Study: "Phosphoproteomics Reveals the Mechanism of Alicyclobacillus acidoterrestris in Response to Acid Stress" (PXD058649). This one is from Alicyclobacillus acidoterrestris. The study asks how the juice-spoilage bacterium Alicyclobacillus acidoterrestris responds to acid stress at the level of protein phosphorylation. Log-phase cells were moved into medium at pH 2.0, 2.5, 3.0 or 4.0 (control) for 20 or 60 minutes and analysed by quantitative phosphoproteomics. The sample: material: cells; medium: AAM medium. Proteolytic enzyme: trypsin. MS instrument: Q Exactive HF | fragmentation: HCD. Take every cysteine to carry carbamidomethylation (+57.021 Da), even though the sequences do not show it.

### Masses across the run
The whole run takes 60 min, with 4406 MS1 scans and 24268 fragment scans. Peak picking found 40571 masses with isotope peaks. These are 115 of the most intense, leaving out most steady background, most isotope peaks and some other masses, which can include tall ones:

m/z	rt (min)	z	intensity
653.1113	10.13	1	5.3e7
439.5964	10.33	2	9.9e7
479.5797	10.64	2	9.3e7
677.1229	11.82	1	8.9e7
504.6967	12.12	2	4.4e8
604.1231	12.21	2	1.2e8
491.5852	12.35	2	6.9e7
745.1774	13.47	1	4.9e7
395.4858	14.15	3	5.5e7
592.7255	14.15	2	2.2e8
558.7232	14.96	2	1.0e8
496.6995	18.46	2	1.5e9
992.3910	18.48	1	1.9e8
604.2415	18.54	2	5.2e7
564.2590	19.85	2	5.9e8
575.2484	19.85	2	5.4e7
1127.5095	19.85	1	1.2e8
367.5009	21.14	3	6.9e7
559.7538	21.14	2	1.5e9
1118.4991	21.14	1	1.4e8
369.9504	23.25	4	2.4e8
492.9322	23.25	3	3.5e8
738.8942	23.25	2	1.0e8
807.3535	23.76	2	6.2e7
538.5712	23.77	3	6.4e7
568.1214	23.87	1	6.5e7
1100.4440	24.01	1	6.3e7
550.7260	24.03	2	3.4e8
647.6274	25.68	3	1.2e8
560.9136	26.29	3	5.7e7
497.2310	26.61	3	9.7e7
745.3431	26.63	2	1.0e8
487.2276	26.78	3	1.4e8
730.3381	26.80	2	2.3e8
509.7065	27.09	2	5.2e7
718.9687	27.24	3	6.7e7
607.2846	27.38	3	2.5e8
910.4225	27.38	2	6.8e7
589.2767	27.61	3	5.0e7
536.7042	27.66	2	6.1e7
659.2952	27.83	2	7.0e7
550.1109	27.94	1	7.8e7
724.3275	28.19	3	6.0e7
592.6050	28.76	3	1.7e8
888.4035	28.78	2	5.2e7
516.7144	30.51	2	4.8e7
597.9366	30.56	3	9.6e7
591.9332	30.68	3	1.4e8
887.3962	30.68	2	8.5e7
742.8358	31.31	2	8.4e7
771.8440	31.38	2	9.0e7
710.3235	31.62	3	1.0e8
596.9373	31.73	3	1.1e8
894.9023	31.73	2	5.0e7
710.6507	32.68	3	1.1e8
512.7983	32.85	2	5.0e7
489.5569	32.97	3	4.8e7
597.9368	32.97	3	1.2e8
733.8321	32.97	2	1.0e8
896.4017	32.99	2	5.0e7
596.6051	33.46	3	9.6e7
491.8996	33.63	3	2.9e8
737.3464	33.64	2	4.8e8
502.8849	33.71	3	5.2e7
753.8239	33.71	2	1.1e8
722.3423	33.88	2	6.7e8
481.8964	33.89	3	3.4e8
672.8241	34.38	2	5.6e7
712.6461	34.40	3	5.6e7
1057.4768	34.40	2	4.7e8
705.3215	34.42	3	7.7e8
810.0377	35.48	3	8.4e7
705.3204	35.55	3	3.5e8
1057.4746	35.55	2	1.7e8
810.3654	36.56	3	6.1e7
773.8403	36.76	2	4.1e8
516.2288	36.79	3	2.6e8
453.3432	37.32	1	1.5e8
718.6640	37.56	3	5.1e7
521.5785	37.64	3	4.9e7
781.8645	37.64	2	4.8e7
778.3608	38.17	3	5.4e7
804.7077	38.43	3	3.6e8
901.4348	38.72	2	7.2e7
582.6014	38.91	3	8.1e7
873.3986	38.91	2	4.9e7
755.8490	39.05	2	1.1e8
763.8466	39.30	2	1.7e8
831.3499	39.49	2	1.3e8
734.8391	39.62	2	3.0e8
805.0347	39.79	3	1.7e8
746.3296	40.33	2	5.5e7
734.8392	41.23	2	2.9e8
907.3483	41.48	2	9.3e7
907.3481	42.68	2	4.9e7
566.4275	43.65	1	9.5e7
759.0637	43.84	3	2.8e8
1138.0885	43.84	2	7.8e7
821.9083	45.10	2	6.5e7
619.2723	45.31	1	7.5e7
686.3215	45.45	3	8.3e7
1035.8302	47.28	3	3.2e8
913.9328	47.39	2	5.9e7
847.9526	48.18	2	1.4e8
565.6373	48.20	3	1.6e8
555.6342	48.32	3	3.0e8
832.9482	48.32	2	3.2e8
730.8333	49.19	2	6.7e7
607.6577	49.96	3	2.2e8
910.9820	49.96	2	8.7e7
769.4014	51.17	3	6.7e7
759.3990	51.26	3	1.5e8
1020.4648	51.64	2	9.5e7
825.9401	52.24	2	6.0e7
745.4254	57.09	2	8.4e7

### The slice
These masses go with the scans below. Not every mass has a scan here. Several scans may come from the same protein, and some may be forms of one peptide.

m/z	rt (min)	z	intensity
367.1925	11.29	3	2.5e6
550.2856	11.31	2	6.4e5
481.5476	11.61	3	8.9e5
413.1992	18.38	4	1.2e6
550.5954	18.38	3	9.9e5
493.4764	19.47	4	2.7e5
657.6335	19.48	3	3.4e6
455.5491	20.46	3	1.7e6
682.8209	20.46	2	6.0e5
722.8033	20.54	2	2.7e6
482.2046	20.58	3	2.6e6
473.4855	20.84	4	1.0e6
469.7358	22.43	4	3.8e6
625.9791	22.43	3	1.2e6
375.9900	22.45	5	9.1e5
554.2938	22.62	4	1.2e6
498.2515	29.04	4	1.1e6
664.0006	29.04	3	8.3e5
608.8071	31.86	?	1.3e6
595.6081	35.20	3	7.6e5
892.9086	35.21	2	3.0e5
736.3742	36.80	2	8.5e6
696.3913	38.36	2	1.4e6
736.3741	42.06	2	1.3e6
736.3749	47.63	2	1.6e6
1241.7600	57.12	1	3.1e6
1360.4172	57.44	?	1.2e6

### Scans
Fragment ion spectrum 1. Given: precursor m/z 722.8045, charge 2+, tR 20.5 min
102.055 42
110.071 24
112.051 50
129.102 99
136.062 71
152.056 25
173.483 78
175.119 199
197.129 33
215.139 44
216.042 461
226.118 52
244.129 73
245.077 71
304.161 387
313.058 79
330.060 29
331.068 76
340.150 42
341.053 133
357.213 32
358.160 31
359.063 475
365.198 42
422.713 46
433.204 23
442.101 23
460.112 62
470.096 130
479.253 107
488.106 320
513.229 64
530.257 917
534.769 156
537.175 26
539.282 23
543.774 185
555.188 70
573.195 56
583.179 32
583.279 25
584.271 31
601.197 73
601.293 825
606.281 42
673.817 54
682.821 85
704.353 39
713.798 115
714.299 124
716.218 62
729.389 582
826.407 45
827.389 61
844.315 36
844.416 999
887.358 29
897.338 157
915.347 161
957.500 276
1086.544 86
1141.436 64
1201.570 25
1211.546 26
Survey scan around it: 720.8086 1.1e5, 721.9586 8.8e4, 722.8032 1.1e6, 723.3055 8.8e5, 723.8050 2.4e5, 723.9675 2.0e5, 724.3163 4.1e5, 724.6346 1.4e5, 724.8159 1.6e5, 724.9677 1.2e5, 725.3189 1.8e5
Best candidate: Y(+79.97)DEIDKAPEER
Confidence in the match: 99%
Competing matches: -
Protein: Elongation factor Tu (tuf, T0D867)
Assigned peaks:
- 102.055: imm(E)
- 175.119: y1
- 216.042: a1
- 244.129: int(DK)
- 245.077: int(DE)
- 304.161: y2
- 331.068: a2
- 340.150: int(DEI-H2O)
- 341.053: b2-H2O
- 357.213: int(IDK)
- 358.160: int(DEI)
- 359.063: b2
- 365.198: y6++
- 422.713: y7++
- 433.204: y3
- 460.112: a3
- 470.096: b3-H2O
- 479.253: y8++
- 488.106: b3
- 513.229: y4-NH3
- 530.257: y4
- 534.769: y9-H2O++
- 543.774: y9++
- 583.179: b4-H2O
- 583.279: y5-H2O
- 584.271: y5-NH3
- 601.293: y5
- 673.817: precursor-H3PO4++
- 713.798: precursor-H2O++
- 714.299: precursor-H2O++ M+1
- 716.218: b5
- 729.389: y6
- 826.407: y7-H2O
- 827.389: y7-NH3
- 844.315: b6
- 844.416: y7
- 887.358: a7
- 897.338: b7-H2O
- 915.347: b7
- 957.500: y8
- 1086.544: y9
- 1141.436: b9
- 1201.570: y10

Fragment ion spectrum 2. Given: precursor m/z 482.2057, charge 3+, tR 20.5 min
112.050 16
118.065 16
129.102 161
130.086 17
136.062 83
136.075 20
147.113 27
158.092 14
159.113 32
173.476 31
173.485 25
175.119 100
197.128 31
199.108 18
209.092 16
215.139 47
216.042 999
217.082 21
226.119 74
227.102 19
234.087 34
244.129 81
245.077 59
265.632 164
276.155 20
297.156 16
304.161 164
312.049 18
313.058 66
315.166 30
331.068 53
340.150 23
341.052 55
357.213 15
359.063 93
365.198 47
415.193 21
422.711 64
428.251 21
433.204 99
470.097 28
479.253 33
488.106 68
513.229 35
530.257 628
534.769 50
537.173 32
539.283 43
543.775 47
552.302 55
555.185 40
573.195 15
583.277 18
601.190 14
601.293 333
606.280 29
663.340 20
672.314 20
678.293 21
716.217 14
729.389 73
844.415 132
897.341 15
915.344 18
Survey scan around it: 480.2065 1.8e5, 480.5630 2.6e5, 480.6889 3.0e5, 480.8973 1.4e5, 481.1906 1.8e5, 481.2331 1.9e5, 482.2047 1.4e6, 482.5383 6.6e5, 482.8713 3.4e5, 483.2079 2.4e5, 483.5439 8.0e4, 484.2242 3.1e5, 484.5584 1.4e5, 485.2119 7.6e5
Same neutral mass as scan 1, at another charge and at about the same time. The peaks in common include that scan's y4, y5, y6, y6++, y7, y7++, y8++ and y9++.
Best candidate: Y(+79.97)DEIDKAPEER
Confidence in the match: 99%
Competing matches: -
Protein: Elongation factor Tu (tuf, T0D867)
Assigned peaks:
- 136.075: imm(Y)
- 158.092: y1-NH3
- 175.119: y1
- 199.108: int(PE-CO)
- 209.092: int(PE-H2O)
- 216.042: a1
- 217.082: int(DE-CO)
- 227.102: int(PE)
- 244.129: int(DK)
- 245.077: int(DE)
- 265.632: y4++
- 304.161: y2
- 315.166: int(DKA)
- 331.068: a2
- 341.052: b2-H2O
- 357.213: int(IDK)
- 359.063: b2
- 365.198: y6++
- 415.193: y3-H2O
- 422.711: y7++
- 428.251: int(IDKA)
- 433.204: y3
- 470.097: b3-H2O
- 479.253: y8++
- 488.106: b3
- 513.229: y4-NH3
- 530.257: y4
- 534.769: y9-H2O++
- 543.775: y9++
- 573.195: a4
- 583.277: y5-H2O
- 601.190: b4
- 601.293: y5
- 716.217: b5
- 729.389: y6
- 844.415: y7
- 897.341: b7-H2O
- 915.344: b7

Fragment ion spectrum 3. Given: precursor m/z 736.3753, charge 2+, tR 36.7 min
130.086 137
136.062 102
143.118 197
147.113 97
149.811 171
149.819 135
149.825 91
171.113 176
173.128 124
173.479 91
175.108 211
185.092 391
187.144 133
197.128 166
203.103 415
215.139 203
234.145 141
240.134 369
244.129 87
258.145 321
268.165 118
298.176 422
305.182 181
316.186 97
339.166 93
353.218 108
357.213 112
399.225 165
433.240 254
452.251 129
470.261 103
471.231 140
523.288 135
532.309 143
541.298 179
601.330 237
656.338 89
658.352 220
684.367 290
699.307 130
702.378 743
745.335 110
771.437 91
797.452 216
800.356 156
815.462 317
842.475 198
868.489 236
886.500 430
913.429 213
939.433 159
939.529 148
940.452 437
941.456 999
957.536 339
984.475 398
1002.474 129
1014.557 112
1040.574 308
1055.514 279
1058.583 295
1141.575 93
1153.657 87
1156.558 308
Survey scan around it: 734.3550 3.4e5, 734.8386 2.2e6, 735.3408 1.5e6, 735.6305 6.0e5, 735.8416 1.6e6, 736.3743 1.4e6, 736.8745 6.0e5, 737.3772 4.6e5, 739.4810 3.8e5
Best candidate: TTLTAAITS(+79.97)VQASK
Confidence in the match: 99%
Competing matches: -
Protein: Elongation factor Tu (tuf, T0D867)
Assigned peaks:
- 130.086: y1-NH3
- 147.113: y1
- 175.108: a2
- 185.092: b2-H2O
- 187.144: int(TL-CO)
- 197.128: int(TL-H2O)
- 203.103: b2
- 215.139: int(TL)
- 234.145: y2
- 244.129: int(TAA)
- 298.176: b3-H2O
- 305.182: y3
- 316.186: b3
- 357.213: int(LTAA)
- 399.225: b4-H2O
- 433.240: y4
- 470.261: b5-H2O
- 532.309: y5
- 541.298: b6-H2O
- 601.330: y6-H3PO4
- 699.307: y6
- 702.378: y7-H3PO4
- 800.356: y7
- 815.462: y8-H3PO4
- 886.500: y9-H3PO4
- 957.536: y10-H3PO4
- 984.475: y9
- 1055.514: y10
- 1058.583: y11-H3PO4
- 1156.558: y11

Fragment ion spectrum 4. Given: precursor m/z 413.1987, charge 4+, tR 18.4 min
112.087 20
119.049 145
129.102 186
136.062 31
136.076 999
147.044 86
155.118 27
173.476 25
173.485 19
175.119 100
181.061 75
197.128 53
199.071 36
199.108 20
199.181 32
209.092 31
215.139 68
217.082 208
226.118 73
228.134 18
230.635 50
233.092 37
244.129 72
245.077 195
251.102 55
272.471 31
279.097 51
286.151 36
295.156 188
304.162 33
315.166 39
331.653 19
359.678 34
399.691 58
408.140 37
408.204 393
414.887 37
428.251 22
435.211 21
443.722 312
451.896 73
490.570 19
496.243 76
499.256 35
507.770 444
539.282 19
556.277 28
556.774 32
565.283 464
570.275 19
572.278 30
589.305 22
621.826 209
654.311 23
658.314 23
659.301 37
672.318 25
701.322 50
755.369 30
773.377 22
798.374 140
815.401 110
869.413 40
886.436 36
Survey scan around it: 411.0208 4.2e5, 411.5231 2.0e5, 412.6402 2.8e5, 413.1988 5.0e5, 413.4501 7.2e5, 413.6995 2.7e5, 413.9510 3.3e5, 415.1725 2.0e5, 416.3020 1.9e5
Best candidate: YDEIDKAPEERER
Confidence in the match: 99%
Competing matches: -
Protein: Elongation factor Tu (tuf, T0D867)
Assigned peaks:
- 112.087: imm(R-NH3)
- 136.076: imm(Y)
- 175.119: y1
- 217.082: int(DE-CO)
- 230.635: y3++
- 244.129: int(DK)
- 245.077: int(DE)
- 251.102: a2
- 272.471: y6+++
- 279.097: b2
- 286.151: y2-H2O
- 295.156: y4++
- 304.162: y2
- 315.166: int(DKA)
- 359.678: y5++
- 399.691: y6-NH3++
- 408.140: b3
- 408.204: y6++
- 414.887: y10+++
- 428.251: int(IDKA)
- 435.211: y7-NH3++
- 443.722: y7++
- 496.243: y12+++
- 499.256: y8-NH3++
- 507.770: y8++
- 556.277: y9-H2O++
- 556.774: y9-NH3++
- 565.283: y9++
- 572.278: y4-NH3
- 589.305: y4
- 621.826: y10++
- 701.322: y5-NH3
- 798.374: y6-NH3
- 815.401: y6
- 869.413: y7-NH3
- 886.436: y7

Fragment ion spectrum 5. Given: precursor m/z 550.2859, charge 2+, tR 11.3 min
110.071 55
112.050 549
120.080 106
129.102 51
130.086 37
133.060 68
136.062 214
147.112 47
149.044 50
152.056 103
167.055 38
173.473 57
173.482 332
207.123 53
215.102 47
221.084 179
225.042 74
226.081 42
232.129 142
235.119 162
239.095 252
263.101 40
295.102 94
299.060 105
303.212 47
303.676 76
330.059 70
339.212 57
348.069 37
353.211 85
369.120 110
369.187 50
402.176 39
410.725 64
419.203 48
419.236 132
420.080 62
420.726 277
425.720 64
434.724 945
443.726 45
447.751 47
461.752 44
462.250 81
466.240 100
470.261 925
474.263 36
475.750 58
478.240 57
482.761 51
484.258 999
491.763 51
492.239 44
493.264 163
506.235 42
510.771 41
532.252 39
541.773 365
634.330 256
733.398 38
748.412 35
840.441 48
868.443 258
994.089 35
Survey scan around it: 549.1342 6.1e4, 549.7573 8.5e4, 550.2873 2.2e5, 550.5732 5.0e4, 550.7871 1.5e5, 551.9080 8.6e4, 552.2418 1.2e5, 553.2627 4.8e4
Best candidate: FDRSKPHVN
Confidence in the match: 99%
Competing matches: -
Protein: Elongation factor Tu (tuf, T0D867)
Assigned peaks:
- 110.071: imm(H)
- 120.080: imm(F)
- 133.060: y1
- 207.123: int(PH-CO)
- 215.102: y2-NH3
- 232.129: y2
- 235.119: int(PH)
- 263.101: b2
- 369.187: y3
- 402.176: b3-NH3
- 410.725: y7-NH3++
- 419.203: b3
- 419.236: y7++
- 425.720: b7-H2O++
- 434.724: b7++
- 466.240: y4
- 475.750: b8-NH3++
- 478.240: a4
- 484.258: b8++
- 506.235: b4
- 541.773: precursor-NH3++
- 634.330: b5
- 840.441: a7
- 868.443: b7

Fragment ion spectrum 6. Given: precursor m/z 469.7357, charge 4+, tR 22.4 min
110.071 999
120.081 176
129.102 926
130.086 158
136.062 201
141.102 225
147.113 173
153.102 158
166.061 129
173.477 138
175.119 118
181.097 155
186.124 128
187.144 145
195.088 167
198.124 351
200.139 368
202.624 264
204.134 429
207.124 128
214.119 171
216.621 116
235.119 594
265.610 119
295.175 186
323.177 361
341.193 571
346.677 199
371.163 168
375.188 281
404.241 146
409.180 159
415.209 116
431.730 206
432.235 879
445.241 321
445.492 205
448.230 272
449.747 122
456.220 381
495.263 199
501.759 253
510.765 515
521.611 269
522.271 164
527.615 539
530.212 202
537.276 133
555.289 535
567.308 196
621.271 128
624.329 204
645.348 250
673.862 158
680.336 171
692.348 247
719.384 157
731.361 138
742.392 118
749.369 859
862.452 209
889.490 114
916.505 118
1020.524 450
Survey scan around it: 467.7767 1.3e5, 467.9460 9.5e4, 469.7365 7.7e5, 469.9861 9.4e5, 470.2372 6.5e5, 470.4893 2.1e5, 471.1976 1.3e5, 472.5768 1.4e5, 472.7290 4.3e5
Best candidate: S(+79.97)KPHVNIGTIGHVDHGK
Confidence in the match: 99%
Competing matches: -
Protein: Elongation factor Tu (tuf, T0D867)
Assigned peaks:
- 110.071: imm(H)
- 129.102: y1-H2O
- 130.086: y1-NH3
- 147.113: y1
- 186.124: y2-H2O
- 195.088: int(GH)
- 198.124: b2-H3PO4
- 204.134: y2
- 207.124: int(PH-CO)
- 214.119: int(VN)
- 216.621: b4-H3PO4++
- 235.119: int(PH)
- 265.610: b4++
- 295.175: b3-H3PO4
- 323.177: b6-H3PO4++
- 341.193: y3
- 346.677: y6++
- 375.188: y7++
- 409.180: int(GHVD)
- 431.730: y8++
- 432.235: b4-H3PO4
- 445.241: precursor-H3PO4++++
- 445.492: precursor-H3PO4++++ M+1
- 448.230: int(PHVN)
- 456.220: y4
- 495.263: y14+++
- 501.759: y10-H2O++
- 510.765: y10++
- 527.615: y15+++
- 530.212: b4
- 537.276: y5-H2O
- 555.289: y5
- 567.308: y11++
- 624.329: y12++
- 645.348: b6-H3PO4
- 673.862: y13++
- 692.348: y6
- 719.384: b14-H3PO4++
- 731.361: y7-H2O
- 742.392: y14++
- 749.369: y7
- 862.452: y8
- 916.505: b9-H3PO4
- 1020.524: y10

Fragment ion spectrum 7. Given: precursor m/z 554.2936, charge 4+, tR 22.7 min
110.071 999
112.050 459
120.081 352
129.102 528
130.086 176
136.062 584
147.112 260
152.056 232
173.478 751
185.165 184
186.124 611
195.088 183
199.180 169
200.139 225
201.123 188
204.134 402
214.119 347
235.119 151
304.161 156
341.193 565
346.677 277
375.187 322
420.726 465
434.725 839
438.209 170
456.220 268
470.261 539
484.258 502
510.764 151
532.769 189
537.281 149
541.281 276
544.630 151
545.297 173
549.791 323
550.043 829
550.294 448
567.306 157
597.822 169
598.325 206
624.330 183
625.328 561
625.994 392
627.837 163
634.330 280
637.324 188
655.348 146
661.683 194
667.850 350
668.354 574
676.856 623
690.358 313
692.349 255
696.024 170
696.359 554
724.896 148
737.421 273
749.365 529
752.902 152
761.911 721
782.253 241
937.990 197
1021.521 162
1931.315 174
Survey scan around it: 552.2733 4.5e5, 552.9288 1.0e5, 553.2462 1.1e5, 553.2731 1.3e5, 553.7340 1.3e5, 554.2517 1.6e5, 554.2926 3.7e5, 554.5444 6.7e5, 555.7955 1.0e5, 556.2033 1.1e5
Relative to scan 5, this peptide measures about 1114.59 Da heavier. Recurring here: scan 5's b5, b7++ and b8++.
Best candidate: FDRSKPHVNIGTIGHVDHGK
Confidence in the match: 99%
Competing matches: -
Protein: Elongation factor Tu (tuf, T0D867)
Assigned peaks:
- 110.071: imm(H)
- 120.081: imm(F)
- 129.102: y1-H2O
- 130.086: y1-NH3
- 147.112: y1
- 186.124: y2-H2O
- 195.088: int(GH)
- 204.134: y2
- 214.119: int(VN)
- 235.119: int(PH)
- 341.193: y3
- 346.677: y6++
- 375.187: y7++
- 434.725: b7++
- 438.209: y4-H2O
- 456.220: y4
- 484.258: b8++
- 510.764: y10++
- 532.769: b9-NH3++
- 537.281: y5-H2O
- 541.281: b9++
- 549.791: precursor-H2O++++
- 550.043: precursor-H2O++++ M+1
- 550.294: precursor-H2O++++ M+2
- 567.306: y11++
- 597.822: b10++
- 598.325: b10++ M+1
- 624.330: y12++
- 625.328: b17+++
- 634.330: b5
- 667.850: b12-H2O++
- 676.856: b12++
- 692.349: y6
- 749.365: y7
- 752.902: b14-H2O++
- 761.911: b14++

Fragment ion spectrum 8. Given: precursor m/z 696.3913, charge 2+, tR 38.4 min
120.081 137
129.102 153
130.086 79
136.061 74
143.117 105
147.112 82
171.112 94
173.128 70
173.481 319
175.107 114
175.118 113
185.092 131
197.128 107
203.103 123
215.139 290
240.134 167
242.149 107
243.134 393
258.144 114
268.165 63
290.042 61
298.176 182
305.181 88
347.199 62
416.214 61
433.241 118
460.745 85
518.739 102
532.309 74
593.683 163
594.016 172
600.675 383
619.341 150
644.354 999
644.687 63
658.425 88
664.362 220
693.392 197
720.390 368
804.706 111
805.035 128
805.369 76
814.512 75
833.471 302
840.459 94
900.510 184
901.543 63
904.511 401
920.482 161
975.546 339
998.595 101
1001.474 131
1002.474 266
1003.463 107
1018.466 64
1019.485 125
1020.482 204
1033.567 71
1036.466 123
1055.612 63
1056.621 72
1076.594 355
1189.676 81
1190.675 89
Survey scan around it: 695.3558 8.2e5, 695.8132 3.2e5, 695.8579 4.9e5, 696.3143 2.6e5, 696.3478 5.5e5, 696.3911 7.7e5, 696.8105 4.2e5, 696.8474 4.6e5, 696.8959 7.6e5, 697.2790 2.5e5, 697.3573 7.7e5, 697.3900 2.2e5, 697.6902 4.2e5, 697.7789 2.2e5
Relative to scan 3, the neutral mass is about 79.97 Da lighter. Recurring here: scan 3's b2, y1, y3, y4 and y5. Moved by the same mass: that scan's y6 to 619.341, y7 to 720.390, y9 to 904.511, y10 to 975.546, y11 to 1076.594.
Best candidate: TTLTAAITSVQASK
Confidence in the match: 99%
Competing matches: -
Protein: Elongation factor Tu (tuf, T0D867)
Assigned peaks:
- 129.102: y1-H2O
- 130.086: y1-NH3
- 147.112: y1
- 175.107: a2
- 185.092: b2-H2O
- 203.103: b2
- 298.176: b3-H2O
- 305.181: y3
- 416.214: y4-NH3
- 433.241: y4
- 532.309: y5
- 619.341: y6
- 720.390: y7
- 833.471: y8
- 904.511: y9
- 975.546: y10
- 1076.594: y11
- 1189.676: y12
- 1190.675: y12 M+1

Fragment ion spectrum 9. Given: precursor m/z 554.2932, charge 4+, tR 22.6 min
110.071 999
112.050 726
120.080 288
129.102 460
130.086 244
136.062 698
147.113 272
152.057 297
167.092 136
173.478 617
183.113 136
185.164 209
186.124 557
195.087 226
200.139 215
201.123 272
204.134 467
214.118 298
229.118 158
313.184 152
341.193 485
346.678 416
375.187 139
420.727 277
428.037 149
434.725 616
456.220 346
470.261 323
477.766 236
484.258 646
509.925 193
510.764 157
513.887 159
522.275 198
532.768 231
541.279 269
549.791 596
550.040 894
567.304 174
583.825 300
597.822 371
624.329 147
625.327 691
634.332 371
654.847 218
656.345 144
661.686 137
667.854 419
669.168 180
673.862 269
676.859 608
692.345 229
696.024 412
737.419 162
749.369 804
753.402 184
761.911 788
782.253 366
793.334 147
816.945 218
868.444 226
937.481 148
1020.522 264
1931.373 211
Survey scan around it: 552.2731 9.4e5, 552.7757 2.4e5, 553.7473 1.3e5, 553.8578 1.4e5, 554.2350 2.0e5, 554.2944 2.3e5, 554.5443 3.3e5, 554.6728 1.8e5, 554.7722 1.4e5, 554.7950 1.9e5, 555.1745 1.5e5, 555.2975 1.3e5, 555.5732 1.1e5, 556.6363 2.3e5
The same precursor as scan 7 and at about the same time. Shared peaks include scan 7's y4, y6, y6++, y7, y7++, y10++, y11++ and y12++.
Best candidate: FDRSKPHVNIGTIGHVDHGK
Confidence in the match: 99%
Competing matches: -
Protein: Elongation factor Tu (tuf, T0D867)
Assigned peaks:
- 110.071: imm(H)
- 120.080: imm(F)
- 129.102: y1-H2O
- 130.086: y1-NH3
- 147.113: y1
- 167.092: int(GH-CO)
- 186.124: y2-H2O
- 195.087: int(GH)
- 204.134: y2
- 214.118: int(VN)
- 313.184: int(SKP)
- 341.193: y3
- 346.678: y6++
- 375.187: y7++
- 434.725: b7++
- 456.220: y4
- 484.258: b8++
- 510.764: y10++
- 532.768: b9-NH3++
- 541.279: b9++
- 549.791: precursor-H2O++++
- 550.040: precursor-NH3++++
- 567.304: y11++
- 597.822: b10++
- 624.329: y12++
- 625.327: b17+++
- 634.332: b5
- 667.854: b12-H2O++
- 673.862: y13++
- 676.859: b12++
- 692.345: y6
- 749.369: y7
- 753.402: b14-NH3++
- 761.911: b14++
- 868.444: b7
- 937.481: b17++
- 1020.522: y10

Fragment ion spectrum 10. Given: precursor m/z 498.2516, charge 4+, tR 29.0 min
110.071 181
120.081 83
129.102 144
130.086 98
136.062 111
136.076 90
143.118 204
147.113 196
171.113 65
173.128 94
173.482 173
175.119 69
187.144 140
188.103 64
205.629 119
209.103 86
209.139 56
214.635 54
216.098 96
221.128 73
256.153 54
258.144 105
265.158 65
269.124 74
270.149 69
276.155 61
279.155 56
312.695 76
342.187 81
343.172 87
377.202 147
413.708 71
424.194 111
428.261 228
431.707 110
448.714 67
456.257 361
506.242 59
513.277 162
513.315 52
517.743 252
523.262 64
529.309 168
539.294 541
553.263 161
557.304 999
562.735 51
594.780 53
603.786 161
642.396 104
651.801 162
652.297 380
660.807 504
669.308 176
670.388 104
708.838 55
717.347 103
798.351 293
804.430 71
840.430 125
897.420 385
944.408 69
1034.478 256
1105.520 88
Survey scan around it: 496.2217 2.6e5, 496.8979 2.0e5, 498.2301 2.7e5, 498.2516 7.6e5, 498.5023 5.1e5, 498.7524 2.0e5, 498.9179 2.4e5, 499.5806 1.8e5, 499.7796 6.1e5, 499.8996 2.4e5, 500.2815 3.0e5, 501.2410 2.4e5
Best candidate: ERGITINTAHVEYETEK
Confidence in the match: 99%
Competing matches: -
Protein: Elongation factor Tu (tuf, T0D867)
Assigned peaks:
- 110.071: imm(H)
- 129.102: y1-H2O
- 130.086: y1-NH3
- 136.076: imm(Y)
- 143.118: int(GI-CO)
- 147.113: y1
- 171.113: int(GI)
- 188.103: int(NT-CO)
- 209.103: int(AH)
- 216.098: int(NT)
- 258.144: y2-H2O
- 269.124: b2-NH3
- 270.149: b5-H2O++
- 276.155: y2
- 279.155: b5++
- 343.172: b3
- 377.202: y3
- 424.194: int(NTAH)
- 428.261: a4
- 456.257: b4
- 506.242: y4
- 517.743: y8++
- 529.309: a5
- 539.294: b5-H2O
- 553.263: y9++
- 557.304: b5
- 594.780: y10-H2O++
- 603.786: y10++
- 642.396: a6
- 651.801: y11-H2O++
- 652.297: y11-NH3++
- 660.807: y11++
- 669.308: y5
- 670.388: b6
- 708.838: y12-NH3++
- 717.347: y12++
- 798.351: y6
- 897.420: y7
- 1034.478: y8
- 1105.520: y9

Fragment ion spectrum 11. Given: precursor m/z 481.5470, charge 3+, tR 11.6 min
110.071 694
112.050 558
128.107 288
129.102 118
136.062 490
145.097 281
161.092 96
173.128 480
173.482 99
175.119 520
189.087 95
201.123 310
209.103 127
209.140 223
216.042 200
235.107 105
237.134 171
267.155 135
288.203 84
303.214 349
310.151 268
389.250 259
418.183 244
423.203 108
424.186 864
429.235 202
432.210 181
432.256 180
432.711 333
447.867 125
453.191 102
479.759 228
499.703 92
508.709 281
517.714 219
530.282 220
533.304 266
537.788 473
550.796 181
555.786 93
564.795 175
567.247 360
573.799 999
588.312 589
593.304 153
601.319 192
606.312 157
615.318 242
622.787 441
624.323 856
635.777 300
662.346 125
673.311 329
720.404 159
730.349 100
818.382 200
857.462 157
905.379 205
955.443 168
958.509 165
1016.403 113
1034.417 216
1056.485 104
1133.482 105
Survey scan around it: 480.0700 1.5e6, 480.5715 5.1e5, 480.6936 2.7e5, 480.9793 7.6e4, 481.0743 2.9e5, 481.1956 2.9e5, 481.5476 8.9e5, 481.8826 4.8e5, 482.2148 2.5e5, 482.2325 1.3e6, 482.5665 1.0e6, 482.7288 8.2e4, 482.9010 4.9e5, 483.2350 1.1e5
Best candidate: TAHVEY(+79.97)ETEKR
Confidence in the match: 99%
Competing matches: -
Protein: Elongation factor Tu (tuf, T0D867)
Assigned peaks:
- 110.071: imm(H)
- 145.097: a2
- 175.119: y1
- 216.042: imm(Y(ph))
- 267.155: y4++
- 303.214: y2
- 310.151: b3
- 424.186: y9+++
- 432.256: y3
- 447.867: y10+++
- 453.191: y6++
- 508.709: y7-H2O++
- 517.714: y7++
- 533.304: y4
- 567.247: y8++
- 635.777: y9++
- 662.346: y5
- 905.379: y6
- 1016.403: y7-H2O
- 1034.417: y7
- 1133.482: y8

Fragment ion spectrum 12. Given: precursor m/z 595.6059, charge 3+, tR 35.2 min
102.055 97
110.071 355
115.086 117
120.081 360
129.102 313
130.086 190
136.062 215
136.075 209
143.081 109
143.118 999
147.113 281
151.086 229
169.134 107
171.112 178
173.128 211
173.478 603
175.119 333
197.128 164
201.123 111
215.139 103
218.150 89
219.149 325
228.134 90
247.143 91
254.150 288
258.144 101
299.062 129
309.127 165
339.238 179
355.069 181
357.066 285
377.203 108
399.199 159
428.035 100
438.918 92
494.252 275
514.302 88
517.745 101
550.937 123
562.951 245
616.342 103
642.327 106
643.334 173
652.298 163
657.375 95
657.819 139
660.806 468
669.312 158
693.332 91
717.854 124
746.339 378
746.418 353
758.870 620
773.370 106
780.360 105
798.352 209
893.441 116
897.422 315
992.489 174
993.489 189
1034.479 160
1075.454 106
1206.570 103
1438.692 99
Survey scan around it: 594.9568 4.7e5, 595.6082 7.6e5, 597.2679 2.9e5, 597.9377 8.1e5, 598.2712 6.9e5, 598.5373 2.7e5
Relative to scan 10, the neutral mass is about 205.18 Da lighter. Recurring here: that scan's y1, y3, y5, y6, y7, y8, y8++ and y11++.
Best candidate: GIT(+79.97)INTAHVEYETEK
Confidence in the match: 99%
Competing matches: -
Protein: Elongation factor Tu (tuf, T0D867)
Assigned peaks:
- 102.055: imm(E)
- 110.071: imm(H)
- 129.102: y1-H2O
- 130.086: y1-NH3
- 136.075: imm(Y)
- 143.118: a2
- 147.113: y1
- 171.112: b2
- 228.134: int(IN)
- 254.150: b3-H3PO4
- 258.144: y2-H2O
- 377.203: y3
- 517.745: y8++
- 562.951: precursor-H3PO4+++
- 652.298: y11-NH3++
- 660.806: y11++
- 669.312: y5
- 746.339: b13-H2O++
- 758.870: y13-H3PO4++
- 798.352: y6
- 897.422: y7
- 1034.479: y8
- 1206.570: y10

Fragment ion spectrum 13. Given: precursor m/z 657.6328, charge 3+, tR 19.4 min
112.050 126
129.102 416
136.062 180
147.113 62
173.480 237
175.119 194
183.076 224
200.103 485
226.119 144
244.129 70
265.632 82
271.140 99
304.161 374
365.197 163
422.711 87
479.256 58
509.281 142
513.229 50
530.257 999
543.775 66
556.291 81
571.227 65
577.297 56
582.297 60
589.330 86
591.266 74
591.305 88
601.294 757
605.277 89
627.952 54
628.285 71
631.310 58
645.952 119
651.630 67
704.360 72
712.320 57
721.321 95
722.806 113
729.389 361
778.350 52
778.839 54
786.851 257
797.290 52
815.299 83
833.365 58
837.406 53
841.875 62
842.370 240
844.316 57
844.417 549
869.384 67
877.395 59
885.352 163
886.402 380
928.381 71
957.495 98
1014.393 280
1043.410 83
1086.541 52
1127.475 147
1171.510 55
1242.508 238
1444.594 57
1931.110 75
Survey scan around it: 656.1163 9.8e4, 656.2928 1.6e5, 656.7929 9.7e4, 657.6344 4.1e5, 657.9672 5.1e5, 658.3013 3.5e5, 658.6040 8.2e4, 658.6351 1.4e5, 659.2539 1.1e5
Relative to scan 2, this peptide measures about 526.28 Da heavier. Shared peaks include scan 2's y4++, y5, y6, y6++, y7, y7++, y8++ and y9++. Shifted by that mass: scan 2's b2 to 885.352 (b7 here), b3 to 1014.393 (b8 here), b4 to 1127.475 (b9 here), b5 to 1242.508 (b10 here).
Best candidate: AQAQKY(+79.97)DEIDKAPEER
Confidence in the match: 99%
Competing matches: -
Protein: Elongation factor Tu (tuf, T0D867)
Assigned peaks:
- 175.119: y1
- 183.076: b2-NH3
- 200.103: b2
- 244.129: int(DK)
- 265.632: y4++
- 271.140: b3
- 304.161: y2
- 365.197: y6++
- 422.711: y7++
- 479.256: y8++
- 509.281: b5-H2O
- 513.229: y4-NH3
- 530.257: y4
- 543.775: y9++
- 571.227: int(AQKY(+79.97))
- 591.266: y14+++
- 601.294: y5
- 651.630: precursor-H2O+++
- 712.320: b12-H2O++
- 721.321: b12++
- 722.806: y11++
- 729.389: y6
- 786.851: y12++
- 841.875: y13-H2O++
- 842.370: y13-NH3++
- 844.417: y7
- 877.395: y14-H2O++
- 885.352: b7
- 886.402: y14++
- 957.495: y8
- 1014.393: b8
- 1086.541: y9
- 1127.475: b9
- 1242.508: b10
- 1444.594: y11

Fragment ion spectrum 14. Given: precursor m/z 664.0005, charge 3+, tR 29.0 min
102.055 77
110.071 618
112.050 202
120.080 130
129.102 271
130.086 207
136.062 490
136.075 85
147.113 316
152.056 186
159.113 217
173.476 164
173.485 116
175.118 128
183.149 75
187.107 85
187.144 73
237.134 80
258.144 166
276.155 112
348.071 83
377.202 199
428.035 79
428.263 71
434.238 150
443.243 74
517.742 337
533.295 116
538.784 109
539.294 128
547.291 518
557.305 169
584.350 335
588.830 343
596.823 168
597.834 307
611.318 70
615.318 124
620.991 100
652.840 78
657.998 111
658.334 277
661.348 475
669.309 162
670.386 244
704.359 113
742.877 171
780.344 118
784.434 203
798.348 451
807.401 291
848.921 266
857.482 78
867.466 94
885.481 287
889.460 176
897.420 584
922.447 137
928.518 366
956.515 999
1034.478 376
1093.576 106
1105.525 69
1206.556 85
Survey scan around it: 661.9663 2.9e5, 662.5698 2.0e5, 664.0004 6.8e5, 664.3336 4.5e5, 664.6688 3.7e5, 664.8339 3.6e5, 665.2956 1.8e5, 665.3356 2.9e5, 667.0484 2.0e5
The same neutral mass as scan 10, in a different charge state and at about the same time. The peaks in common include that scan's y2, y3, y5, y6, y7, y8, y8++ and y9.
Best candidate: ERGITINTAHVEYETEK
Confidence in the match: 99%
Competing matches: -
Protein: Elongation factor Tu (tuf, T0D867)
Assigned peaks:
- 102.055: a1
- 110.071: imm(H)
- 129.102: y1-H2O
- 130.086: y1-NH3
- 136.075: imm(Y)
- 147.113: y1
- 237.134: int(HV)
- 258.144: y2-H2O
- 276.155: y2
- 377.202: y3
- 428.263: int(RGIT)
- 434.238: b8-H2O++
- 443.243: b8++
- 517.742: y8++
- 538.784: b10-NH3++
- 539.294: b5-H2O
- 547.291: b10++
- 557.305: b5
- 596.823: b11++
- 652.840: b12-NH3++
- 657.998: precursor-H2O+++
- 658.334: precursor-NH3+++
- 661.348: b12++
- 669.309: y5
- 670.386: b6
- 742.877: b13++
- 780.344: y6-H2O
- 784.434: b7
- 798.348: y6
- 807.401: b14++
- 848.921: b15-H2O++
- 857.482: a8
- 867.466: b8-H2O
- 885.481: b8
- 897.420: y7
- 922.447: b16++
- 928.518: a9
- 956.515: b9
- 1034.478: y8
- 1093.576: b10
- 1105.525: y9
- 1206.556: y10

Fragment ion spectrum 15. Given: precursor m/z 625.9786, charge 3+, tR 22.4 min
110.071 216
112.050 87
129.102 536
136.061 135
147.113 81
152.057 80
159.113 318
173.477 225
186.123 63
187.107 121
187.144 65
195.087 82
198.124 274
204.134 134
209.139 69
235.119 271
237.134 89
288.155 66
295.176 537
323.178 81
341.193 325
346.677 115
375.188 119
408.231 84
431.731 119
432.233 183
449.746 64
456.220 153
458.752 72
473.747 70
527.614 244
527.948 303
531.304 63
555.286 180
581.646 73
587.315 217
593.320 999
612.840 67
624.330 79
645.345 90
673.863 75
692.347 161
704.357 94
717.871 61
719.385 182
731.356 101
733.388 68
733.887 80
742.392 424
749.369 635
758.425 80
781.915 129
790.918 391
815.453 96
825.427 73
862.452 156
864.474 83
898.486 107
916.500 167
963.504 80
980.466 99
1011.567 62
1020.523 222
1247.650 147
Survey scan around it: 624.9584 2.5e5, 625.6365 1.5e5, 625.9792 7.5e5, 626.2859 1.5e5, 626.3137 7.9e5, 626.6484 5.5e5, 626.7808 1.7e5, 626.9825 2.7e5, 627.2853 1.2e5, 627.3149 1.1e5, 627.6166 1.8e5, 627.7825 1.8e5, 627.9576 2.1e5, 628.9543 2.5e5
The same neutral mass as scan 6, at another charge and at about the same time. The peaks in common include scan 6's y7++, y8, y8++, y10, y12++, y13++, y14++ and y15+++.
Best candidate: S(+79.97)KPHVNIGTIGHVDHGK
Confidence in the match: 99%
Competing matches: -
Protein: Elongation factor Tu (tuf, T0D867)
Assigned peaks:
- 110.071: imm(H)
- 129.102: y1-H2O
- 147.113: y1
- 186.123: y2-H2O
- 187.107: y2-NH3
- 195.087: int(GH)
- 198.124: b2-H3PO4
- 204.134: y2
- 209.139: int(HV-CO)
- 235.119: int(PH)
- 237.134: int(HV)
- 295.176: b3-H3PO4
- 323.178: b6-H3PO4++
- 341.193: y3
- 346.677: y6++
- 375.188: y7++
- 408.231: b8-H3PO4++
- 431.731: y8++
- 432.233: b4-H3PO4
- 456.220: y4
- 458.752: b9-H3PO4++
- 527.614: y15+++
- 527.948: y15+++ M+1
- 531.304: b5-H3PO4
- 555.286: y5
- 593.320: precursor-H3PO4+++
- 624.330: y12++
- 645.345: b6-H3PO4
- 673.863: y13++
- 692.347: y6
- 719.385: b14-H3PO4++
- 731.356: y7-H2O
- 733.388: y14-H2O++
- 733.887: y14-H2O++ M+1
- 742.392: y14++
- 749.369: y7
- 758.425: b7-H3PO4
- 781.915: y15-H2O++
- 790.918: y15++
- 815.453: b8-H3PO4
- 862.452: y8
- 916.500: b9-H3PO4
- 963.504: y9
- 1020.523: y10
- 1247.650: y12

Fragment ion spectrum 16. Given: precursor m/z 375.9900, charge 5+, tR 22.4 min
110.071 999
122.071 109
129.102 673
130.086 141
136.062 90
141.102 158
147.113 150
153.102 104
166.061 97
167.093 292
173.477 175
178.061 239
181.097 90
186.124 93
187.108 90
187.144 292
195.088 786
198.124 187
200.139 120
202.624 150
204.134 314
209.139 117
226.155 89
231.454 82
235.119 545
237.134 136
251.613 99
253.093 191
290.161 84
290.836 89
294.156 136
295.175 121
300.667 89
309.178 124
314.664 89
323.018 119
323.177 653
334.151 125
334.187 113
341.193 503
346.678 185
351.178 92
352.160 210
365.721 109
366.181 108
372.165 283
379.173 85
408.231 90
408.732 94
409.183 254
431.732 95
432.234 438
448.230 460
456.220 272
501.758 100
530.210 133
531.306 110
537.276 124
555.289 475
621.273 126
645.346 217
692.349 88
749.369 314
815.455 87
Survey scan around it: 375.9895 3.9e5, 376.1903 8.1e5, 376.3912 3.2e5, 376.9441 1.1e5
The same neutral mass as scan 6, at another charge and at about the same time. The peaks in common include scan 6's y2, y3, y4, y5, y6, y6++, y7 and y8++.
Best candidate: S(+79.97)KPHVNIGTIGHVDHGK
Confidence in the match: 99%
Competing matches: -
Protein: Elongation factor Tu (tuf, T0D867)
Assigned peaks:
- 110.071: imm(H)
- 129.102: y1-H2O
- 130.086: y1-NH3
- 147.113: y1
- 167.093: int(GH-CO)
- 186.124: y2-H2O
- 187.108: y2-NH3
- 195.088: int(GH)
- 198.124: b2-H3PO4
- 204.134: y2
- 209.139: int(HV-CO)
- 226.155: int(KP)
- 231.454: y6+++
- 235.119: int(PH)
- 237.134: int(HV)
- 253.093: int(DH)
- 294.156: int(GHV)
- 295.175: b3-H3PO4
- 323.177: b6-H3PO4++
- 334.187: int(PHV)
- 341.193: y3
- 346.678: y6++
- 351.178: int(HVN)
- 352.160: int(HVD)
- 366.181: y7-H2O++
- 372.165: b6++
- 408.231: b8-H3PO4++
- 408.732: b8-H3PO4++ M+1
- 409.183: int(GHVD)
- 431.732: y8++
- 432.234: b4-H3PO4
- 448.230: int(PHVN)
- 456.220: y4
- 501.758: y10-H2O++
- 530.210: b4
- 531.306: b5-H3PO4
- 537.276: y5-H2O
- 555.289: y5
- 645.346: b6-H3PO4
- 692.349: y6
- 749.369: y7
- 815.455: b8-H3PO4

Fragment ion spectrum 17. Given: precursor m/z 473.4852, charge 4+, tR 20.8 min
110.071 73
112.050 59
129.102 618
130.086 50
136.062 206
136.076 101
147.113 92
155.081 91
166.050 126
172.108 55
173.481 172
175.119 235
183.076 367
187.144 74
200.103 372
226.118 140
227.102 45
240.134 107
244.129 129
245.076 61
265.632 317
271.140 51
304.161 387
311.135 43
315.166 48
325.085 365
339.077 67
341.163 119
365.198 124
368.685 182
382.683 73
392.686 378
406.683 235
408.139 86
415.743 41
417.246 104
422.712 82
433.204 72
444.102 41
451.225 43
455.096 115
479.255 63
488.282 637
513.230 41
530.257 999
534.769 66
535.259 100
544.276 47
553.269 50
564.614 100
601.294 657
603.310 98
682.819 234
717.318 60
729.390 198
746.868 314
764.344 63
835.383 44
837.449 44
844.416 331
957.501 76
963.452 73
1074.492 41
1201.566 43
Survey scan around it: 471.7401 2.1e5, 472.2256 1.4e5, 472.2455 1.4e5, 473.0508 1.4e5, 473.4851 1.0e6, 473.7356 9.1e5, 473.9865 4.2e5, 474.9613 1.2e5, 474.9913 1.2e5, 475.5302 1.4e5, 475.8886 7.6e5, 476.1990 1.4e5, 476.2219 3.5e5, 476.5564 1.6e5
Relative to scan 13, this peptide measures about 79.96 Da lighter. Recurring here: that scan's y4++, y5, y6, y6++, y7, y7++, y8 and y8++. Moved by the same mass, divided by the ion's charge: scan 13's y11++ to 682.819, y12++ to 746.868, y14+++ to 564.614.
Best candidate: AQAQKYDEIDKAPEER
Confidence in the match: 99%
Competing matches: -
Protein: Elongation factor Tu (tuf, T0D867)
Assigned peaks:
- 136.076: imm(Y)
- 172.108: a2
- 175.119: y1
- 183.076: b2-NH3
- 200.103: b2
- 227.102: int(PE)
- 244.129: int(DK)
- 245.076: int(DE)
- 265.632: y4++
- 271.140: b3
- 304.161: y2
- 315.166: int(DKA)
- 365.198: y6++
- 408.139: int(YDE)
- 422.712: y7++
- 433.204: y3
- 479.255: y8++
- 513.230: y4-NH3
- 530.257: y4
- 534.769: y9-H2O++
- 535.259: y9-NH3++
- 564.614: y14+++
- 601.294: y5
- 682.819: y11++
- 729.390: y6
- 746.868: y12++
- 844.416: y7
- 957.501: y8
- 1201.566: y10

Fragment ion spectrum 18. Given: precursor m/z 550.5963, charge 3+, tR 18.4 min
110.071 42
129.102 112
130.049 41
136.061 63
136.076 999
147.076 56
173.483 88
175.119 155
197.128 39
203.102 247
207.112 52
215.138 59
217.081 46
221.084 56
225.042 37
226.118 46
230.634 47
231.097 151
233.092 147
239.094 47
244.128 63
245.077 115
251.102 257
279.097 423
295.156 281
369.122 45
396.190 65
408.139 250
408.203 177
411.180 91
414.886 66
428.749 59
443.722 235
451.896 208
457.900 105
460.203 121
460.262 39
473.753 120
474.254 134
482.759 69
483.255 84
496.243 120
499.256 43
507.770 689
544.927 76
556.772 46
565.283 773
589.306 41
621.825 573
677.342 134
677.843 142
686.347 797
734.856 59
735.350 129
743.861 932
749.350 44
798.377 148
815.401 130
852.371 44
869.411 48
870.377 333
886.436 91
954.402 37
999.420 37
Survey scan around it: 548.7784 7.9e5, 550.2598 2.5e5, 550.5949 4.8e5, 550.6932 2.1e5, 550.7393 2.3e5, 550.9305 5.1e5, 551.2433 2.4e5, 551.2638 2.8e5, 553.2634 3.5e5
Same neutral mass as scan 4, at another charge and at about the same time. Shared peaks include that scan's y6++, y7, y7++, y8++, y9++, y10++, y10+++ and y12+++.
Best candidate: YDEIDKAPEERER
Confidence in the match: 99%
Competing matches: -
Protein: Elongation factor Tu (tuf, T0D867)
Assigned peaks:
- 136.076: imm(Y)
- 175.119: y1
- 217.081: int(DE-CO)
- 230.634: y3++
- 244.128: int(DK)
- 245.077: int(DE)
- 251.102: a2
- 279.097: b2
- 295.156: y4++
- 408.139: b3
- 408.203: y6++
- 414.886: y10+++
- 443.722: y7++
- 457.900: y11+++
- 460.262: y3
- 496.243: y12+++
- 499.256: y8-NH3++
- 507.770: y8++
- 544.927: precursor-NH3+++
- 556.772: y9-NH3++
- 565.283: y9++
- 589.306: y4
- 621.825: y10++
- 677.342: y11-H2O++
- 677.843: y11-H2O++ M+1
- 686.347: y11++
- 734.856: y12-H2O++
- 735.350: y12-NH3++
- 743.861: y12++
- 798.377: y6-NH3
- 815.401: y6
- 869.411: y7-NH3
- 886.436: y7

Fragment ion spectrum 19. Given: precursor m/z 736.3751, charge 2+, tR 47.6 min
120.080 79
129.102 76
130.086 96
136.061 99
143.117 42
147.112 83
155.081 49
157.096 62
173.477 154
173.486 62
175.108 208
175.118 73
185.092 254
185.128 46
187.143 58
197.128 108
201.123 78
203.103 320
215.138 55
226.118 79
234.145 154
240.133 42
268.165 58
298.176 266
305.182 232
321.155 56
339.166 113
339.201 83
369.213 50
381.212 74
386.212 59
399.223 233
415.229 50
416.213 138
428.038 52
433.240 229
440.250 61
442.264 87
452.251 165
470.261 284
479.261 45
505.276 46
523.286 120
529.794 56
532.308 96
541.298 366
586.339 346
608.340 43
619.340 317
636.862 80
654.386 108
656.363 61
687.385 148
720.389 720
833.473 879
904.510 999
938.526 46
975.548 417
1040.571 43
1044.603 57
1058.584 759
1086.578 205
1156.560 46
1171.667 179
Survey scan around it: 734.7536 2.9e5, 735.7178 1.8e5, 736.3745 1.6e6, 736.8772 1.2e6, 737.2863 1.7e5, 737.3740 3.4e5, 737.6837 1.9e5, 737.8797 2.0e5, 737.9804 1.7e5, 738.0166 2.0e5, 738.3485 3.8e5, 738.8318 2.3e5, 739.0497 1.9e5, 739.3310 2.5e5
The same precursor as scan 3, but 11 min later. A modification may sit on another residue here, which would move the fragments between the two sites. The peaks in common include scan 3's b2, y1, y2, y3, y4, y5 and y11.
Best candidate: TTLT(+79.97)AAITSVQASK
Confidence in the match: 99%
Competing matches: -
Protein: Elongation factor Tu (tuf, T0D867)
Assigned peaks:
- 129.102: y1-H2O
- 130.086: y1-NH3
- 147.112: y1
- 175.108: a2
- 185.092: b2-H2O
- 185.128: int(AI)
- 187.143: int(TL-CO)
- 197.128: int(TL-H2O)
- 203.103: b2
- 215.138: int(TL)
- 234.145: y2
- 298.176: b3-H2O
- 305.182: y3
- 399.223: b4-H3PO4
- 415.229: y4-H2O
- 416.213: y4-NH3
- 433.240: y4
- 470.261: b5-H3PO4
- 529.794: y11-H3PO4++
- 532.308: y5
- 541.298: b6-H3PO4
- 586.339: y12-H3PO4++
- 619.340: y6
- 636.862: y13-H3PO4++
- 654.386: b7-H3PO4
- 687.385: precursor-H3PO4++
- 720.389: y7
- 833.473: y8
- 904.510: y9
- 975.548: y10
- 1058.584: y11-H3PO4
- 1156.560: y11
- 1171.667: y12-H3PO4

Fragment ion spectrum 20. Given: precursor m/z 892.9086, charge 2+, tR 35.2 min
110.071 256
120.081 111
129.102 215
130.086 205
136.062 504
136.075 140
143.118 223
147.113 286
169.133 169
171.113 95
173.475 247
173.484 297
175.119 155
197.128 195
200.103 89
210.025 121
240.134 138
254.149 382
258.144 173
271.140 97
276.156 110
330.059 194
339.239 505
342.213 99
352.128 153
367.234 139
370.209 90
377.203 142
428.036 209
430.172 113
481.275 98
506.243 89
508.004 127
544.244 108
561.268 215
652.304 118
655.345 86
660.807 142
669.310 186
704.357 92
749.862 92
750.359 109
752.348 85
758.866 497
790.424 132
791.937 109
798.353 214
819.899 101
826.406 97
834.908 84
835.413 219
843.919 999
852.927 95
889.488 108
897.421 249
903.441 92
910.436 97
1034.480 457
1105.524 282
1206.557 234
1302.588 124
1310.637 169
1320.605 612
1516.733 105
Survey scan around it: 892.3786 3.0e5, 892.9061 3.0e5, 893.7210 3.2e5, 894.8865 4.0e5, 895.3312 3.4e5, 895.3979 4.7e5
Same neutral mass as scan 12, in a different charge state and at about the same time. The peaks in common include that scan's y1, y3, y5, y6, y7, y8, y10 and y11++.
Best candidate: GIT(+79.97)INTAHVEYETEK
Confidence in the match: 99%
Competing matches: -
Protein: Elongation factor Tu (tuf, T0D867)
Assigned peaks:
- 110.071: imm(H)
- 129.102: y1-H2O
- 130.086: y1-NH3
- 136.075: imm(Y)
- 143.118: a2
- 147.113: y1
- 171.113: b2
- 254.149: b3-H3PO4
- 258.144: y2-H2O
- 276.156: y2
- 352.128: b3
- 367.234: b4-H3PO4
- 377.203: y3
- 481.275: b5-H3PO4
- 506.243: y4
- 660.807: y11++
- 669.310: y5
- 758.866: y13-H3PO4++
- 790.424: b8-H3PO4
- 798.353: y6
- 843.919: precursor-H3PO4++
- 889.488: b9-H3PO4
- 897.421: y7
- 1034.480: y8
- 1105.524: y9
- 1206.557: y10
- 1302.588: y11-H2O
- 1310.637: b12-H3PO4
- 1320.605: y11
- 1516.733: y13-H3PO4

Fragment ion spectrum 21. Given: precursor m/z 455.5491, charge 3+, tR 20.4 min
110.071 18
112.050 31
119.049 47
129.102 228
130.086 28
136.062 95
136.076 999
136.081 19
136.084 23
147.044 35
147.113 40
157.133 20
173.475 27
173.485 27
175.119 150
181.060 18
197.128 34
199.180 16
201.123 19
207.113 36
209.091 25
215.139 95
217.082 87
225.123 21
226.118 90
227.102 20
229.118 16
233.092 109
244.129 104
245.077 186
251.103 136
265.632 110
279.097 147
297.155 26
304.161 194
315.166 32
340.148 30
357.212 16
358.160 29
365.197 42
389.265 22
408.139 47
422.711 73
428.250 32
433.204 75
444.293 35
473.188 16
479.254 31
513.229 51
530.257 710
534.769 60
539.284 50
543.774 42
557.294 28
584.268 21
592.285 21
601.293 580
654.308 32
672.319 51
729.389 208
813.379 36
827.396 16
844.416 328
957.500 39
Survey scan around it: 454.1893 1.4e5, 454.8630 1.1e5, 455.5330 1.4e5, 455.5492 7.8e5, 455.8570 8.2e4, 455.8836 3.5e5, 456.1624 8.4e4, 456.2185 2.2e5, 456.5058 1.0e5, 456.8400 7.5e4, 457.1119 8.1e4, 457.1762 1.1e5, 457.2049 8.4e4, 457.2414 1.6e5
Compared with scan 1, the neutral mass is about 79.97 Da lighter. Recurring here: scan 1's y5, y6, y6++, y7, y7++, y8, y8++ and y9++. Shifted by that mass: scan 1's b2 to 279.097, b3 to 408.139.
Best candidate: YDEIDKAPEER
Confidence in the match: 99%
Competing matches: -
Protein: Elongation factor Tu (tuf, T0D867)
Assigned peaks:
- 136.076: imm(Y)
- 175.119: y1
- 201.123: int(ID-CO)
- 209.091: int(PE-H2O)
- 217.082: int(DE-CO)
- 227.102: int(PE)
- 229.118: int(ID)
- 244.129: int(DK)
- 245.077: int(DE)
- 251.103: a2
- 265.632: y4++
- 279.097: b2
- 304.161: y2
- 315.166: int(DKA)
- 340.148: int(DEI-H2O)
- 357.212: int(IDK)
- 358.160: int(DEI)
- 365.197: y6++
- 408.139: b3
- 422.711: y7++
- 428.250: int(IDKA)
- 433.204: y3
- 473.188: int(DEID)
- 479.254: y8++
- 513.229: y4-NH3
- 530.257: y4
- 534.769: y9-H2O++
- 543.774: y9++
- 584.268: y5-NH3
- 592.285: y10-H2O++
- 601.293: y5
- 729.389: y6
- 827.396: y7-NH3
- 844.416: y7
- 957.500: y8

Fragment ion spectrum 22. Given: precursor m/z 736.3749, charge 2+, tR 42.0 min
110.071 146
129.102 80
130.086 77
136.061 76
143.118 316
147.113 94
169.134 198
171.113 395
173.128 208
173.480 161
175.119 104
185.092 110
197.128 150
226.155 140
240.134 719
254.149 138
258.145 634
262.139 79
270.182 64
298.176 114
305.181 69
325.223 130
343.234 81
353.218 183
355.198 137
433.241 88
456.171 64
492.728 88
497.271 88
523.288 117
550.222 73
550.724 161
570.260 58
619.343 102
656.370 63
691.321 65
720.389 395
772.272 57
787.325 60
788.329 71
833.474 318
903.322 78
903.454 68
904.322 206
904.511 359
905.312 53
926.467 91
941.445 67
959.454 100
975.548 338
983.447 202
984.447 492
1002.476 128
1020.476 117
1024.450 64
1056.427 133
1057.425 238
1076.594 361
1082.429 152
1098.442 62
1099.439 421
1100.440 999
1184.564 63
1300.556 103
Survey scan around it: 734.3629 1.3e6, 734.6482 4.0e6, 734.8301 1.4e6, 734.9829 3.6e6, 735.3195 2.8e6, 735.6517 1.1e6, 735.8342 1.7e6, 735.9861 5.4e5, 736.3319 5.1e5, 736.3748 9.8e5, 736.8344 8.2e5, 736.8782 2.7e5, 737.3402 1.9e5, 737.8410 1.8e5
Same precursor as scan 19, but 6 min earlier. A modification may sit on another residue here, which would move the fragments between the two sites. The peaks in common include scan 19's y1, y3, y4, y6, y7, y8, y9 and y10.
Best candidate: T(+79.97)TLTAAITSVQASK
Confidence in the match: 60%
Competing matches: TT(+79.97)LTAAITSVQASK [40%]
Protein: Elongation factor Tu (tuf, T0D867)
Assigned peaks for the first candidate:
- 129.102: y1-H2O
- 130.086: y1-NH3
- 147.113: y1
- 185.092: b2-H3PO4
- 298.176: b3-H3PO4
- 305.181: y3
- 433.241: y4
- 550.222: b5-H2O
- 619.343: y6
- 720.389: y7
- 833.474: y8
- 904.511: y9
- 975.548: y10
- 1076.594: y11

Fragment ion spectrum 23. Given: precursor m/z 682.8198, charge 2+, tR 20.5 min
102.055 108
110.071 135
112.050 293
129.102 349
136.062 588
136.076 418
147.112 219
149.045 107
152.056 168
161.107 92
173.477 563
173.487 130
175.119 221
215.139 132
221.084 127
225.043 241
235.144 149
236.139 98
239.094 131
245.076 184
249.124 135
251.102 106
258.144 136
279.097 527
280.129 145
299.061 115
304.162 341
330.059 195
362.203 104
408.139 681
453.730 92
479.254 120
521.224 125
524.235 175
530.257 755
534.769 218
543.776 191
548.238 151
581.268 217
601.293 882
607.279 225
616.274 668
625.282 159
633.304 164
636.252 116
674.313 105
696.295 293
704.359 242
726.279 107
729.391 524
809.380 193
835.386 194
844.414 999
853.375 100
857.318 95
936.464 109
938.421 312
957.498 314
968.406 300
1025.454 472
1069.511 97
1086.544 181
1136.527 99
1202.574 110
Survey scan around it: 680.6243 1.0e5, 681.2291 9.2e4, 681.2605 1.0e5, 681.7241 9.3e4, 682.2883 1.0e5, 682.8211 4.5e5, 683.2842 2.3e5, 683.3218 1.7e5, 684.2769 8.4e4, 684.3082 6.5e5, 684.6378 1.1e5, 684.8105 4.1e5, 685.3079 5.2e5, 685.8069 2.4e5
Same neutral mass as scan 21, at another charge and at about the same time. The peaks in common include scan 21's y2, y4, y5, y6, y7, y8, y8++ and y9++.
Best candidate: YDEIDKAPEER
Confidence in the match: 99%
Competing matches: -
Protein: Elongation factor Tu (tuf, T0D867)
Assigned peaks:
- 102.055: imm(E)
- 136.076: imm(Y)
- 175.119: y1
- 245.076: int(DE)
- 251.102: a2
- 279.097: b2
- 304.162: y2
- 408.139: b3
- 479.254: y8++
- 521.224: b4
- 530.257: y4
- 534.769: y9-H2O++
- 543.776: y9++
- 601.293: y5
- 636.252: b5
- 674.313: precursor-NH3++
- 729.391: y6
- 835.386: b7
- 844.414: y7
- 957.498: y8
- 1069.511: y9-NH3
- 1086.544: y9

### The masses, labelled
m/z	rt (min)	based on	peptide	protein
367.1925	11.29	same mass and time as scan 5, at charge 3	FDRSKPHVN	tuf
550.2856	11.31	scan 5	FDRSKPHVN	tuf
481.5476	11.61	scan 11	TAHVEY(+79.97)ETEKR	tuf
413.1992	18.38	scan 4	YDEIDKAPEERER	tuf
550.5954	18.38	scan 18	YDEIDKAPEERER	tuf
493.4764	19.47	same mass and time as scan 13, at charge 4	AQAQKY(+79.97)DEIDKAPEER	tuf
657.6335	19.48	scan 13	AQAQKY(+79.97)DEIDKAPEER	tuf
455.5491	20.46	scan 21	YDEIDKAPEER	tuf
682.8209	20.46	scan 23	YDEIDKAPEER	tuf
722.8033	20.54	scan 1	Y(+79.97)DEIDKAPEER	tuf
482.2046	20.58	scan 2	Y(+79.97)DEIDKAPEER	tuf
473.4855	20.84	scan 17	AQAQKYDEIDKAPEER	tuf
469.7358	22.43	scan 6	S(+79.97)KPHVNIGTIGHVDHGK	tuf
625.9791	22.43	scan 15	S(+79.97)KPHVNIGTIGHVDHGK	tuf
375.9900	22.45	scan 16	S(+79.97)KPHVNIGTIGHVDHGK	tuf
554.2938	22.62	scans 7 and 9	FDRSKPHVNIGTIGHVDHGK	tuf
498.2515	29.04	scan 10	ERGITINTAHVEYETEK	tuf
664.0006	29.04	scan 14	ERGITINTAHVEYETEK	tuf
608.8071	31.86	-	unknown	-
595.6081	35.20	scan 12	GIT(+79.97)INTAHVEYETEK	tuf
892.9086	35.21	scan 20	GIT(+79.97)INTAHVEYETEK	tuf
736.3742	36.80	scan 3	TTLTAAITS(+79.97)VQASK	tuf
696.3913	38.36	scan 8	TTLTAAITSVQASK	tuf
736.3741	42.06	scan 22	T(+79.97)TLTAAITSVQASK (site uncertain)	tuf
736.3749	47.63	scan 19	TTLT(+79.97)AAITSVQASK	tuf
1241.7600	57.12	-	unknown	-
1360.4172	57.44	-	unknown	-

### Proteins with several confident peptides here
- Scans 1, 2, 3, 4, 5, 6, 7, 8, 9, 10, 11, 12, 13, 14, 15, 16, 17, 18, 19, 20, 21, 22 and 23: 10 peptides of Elongation factor Tu (tuf, T0D867). These scans cover residues 6-39 and 42-75 of its 395 residues.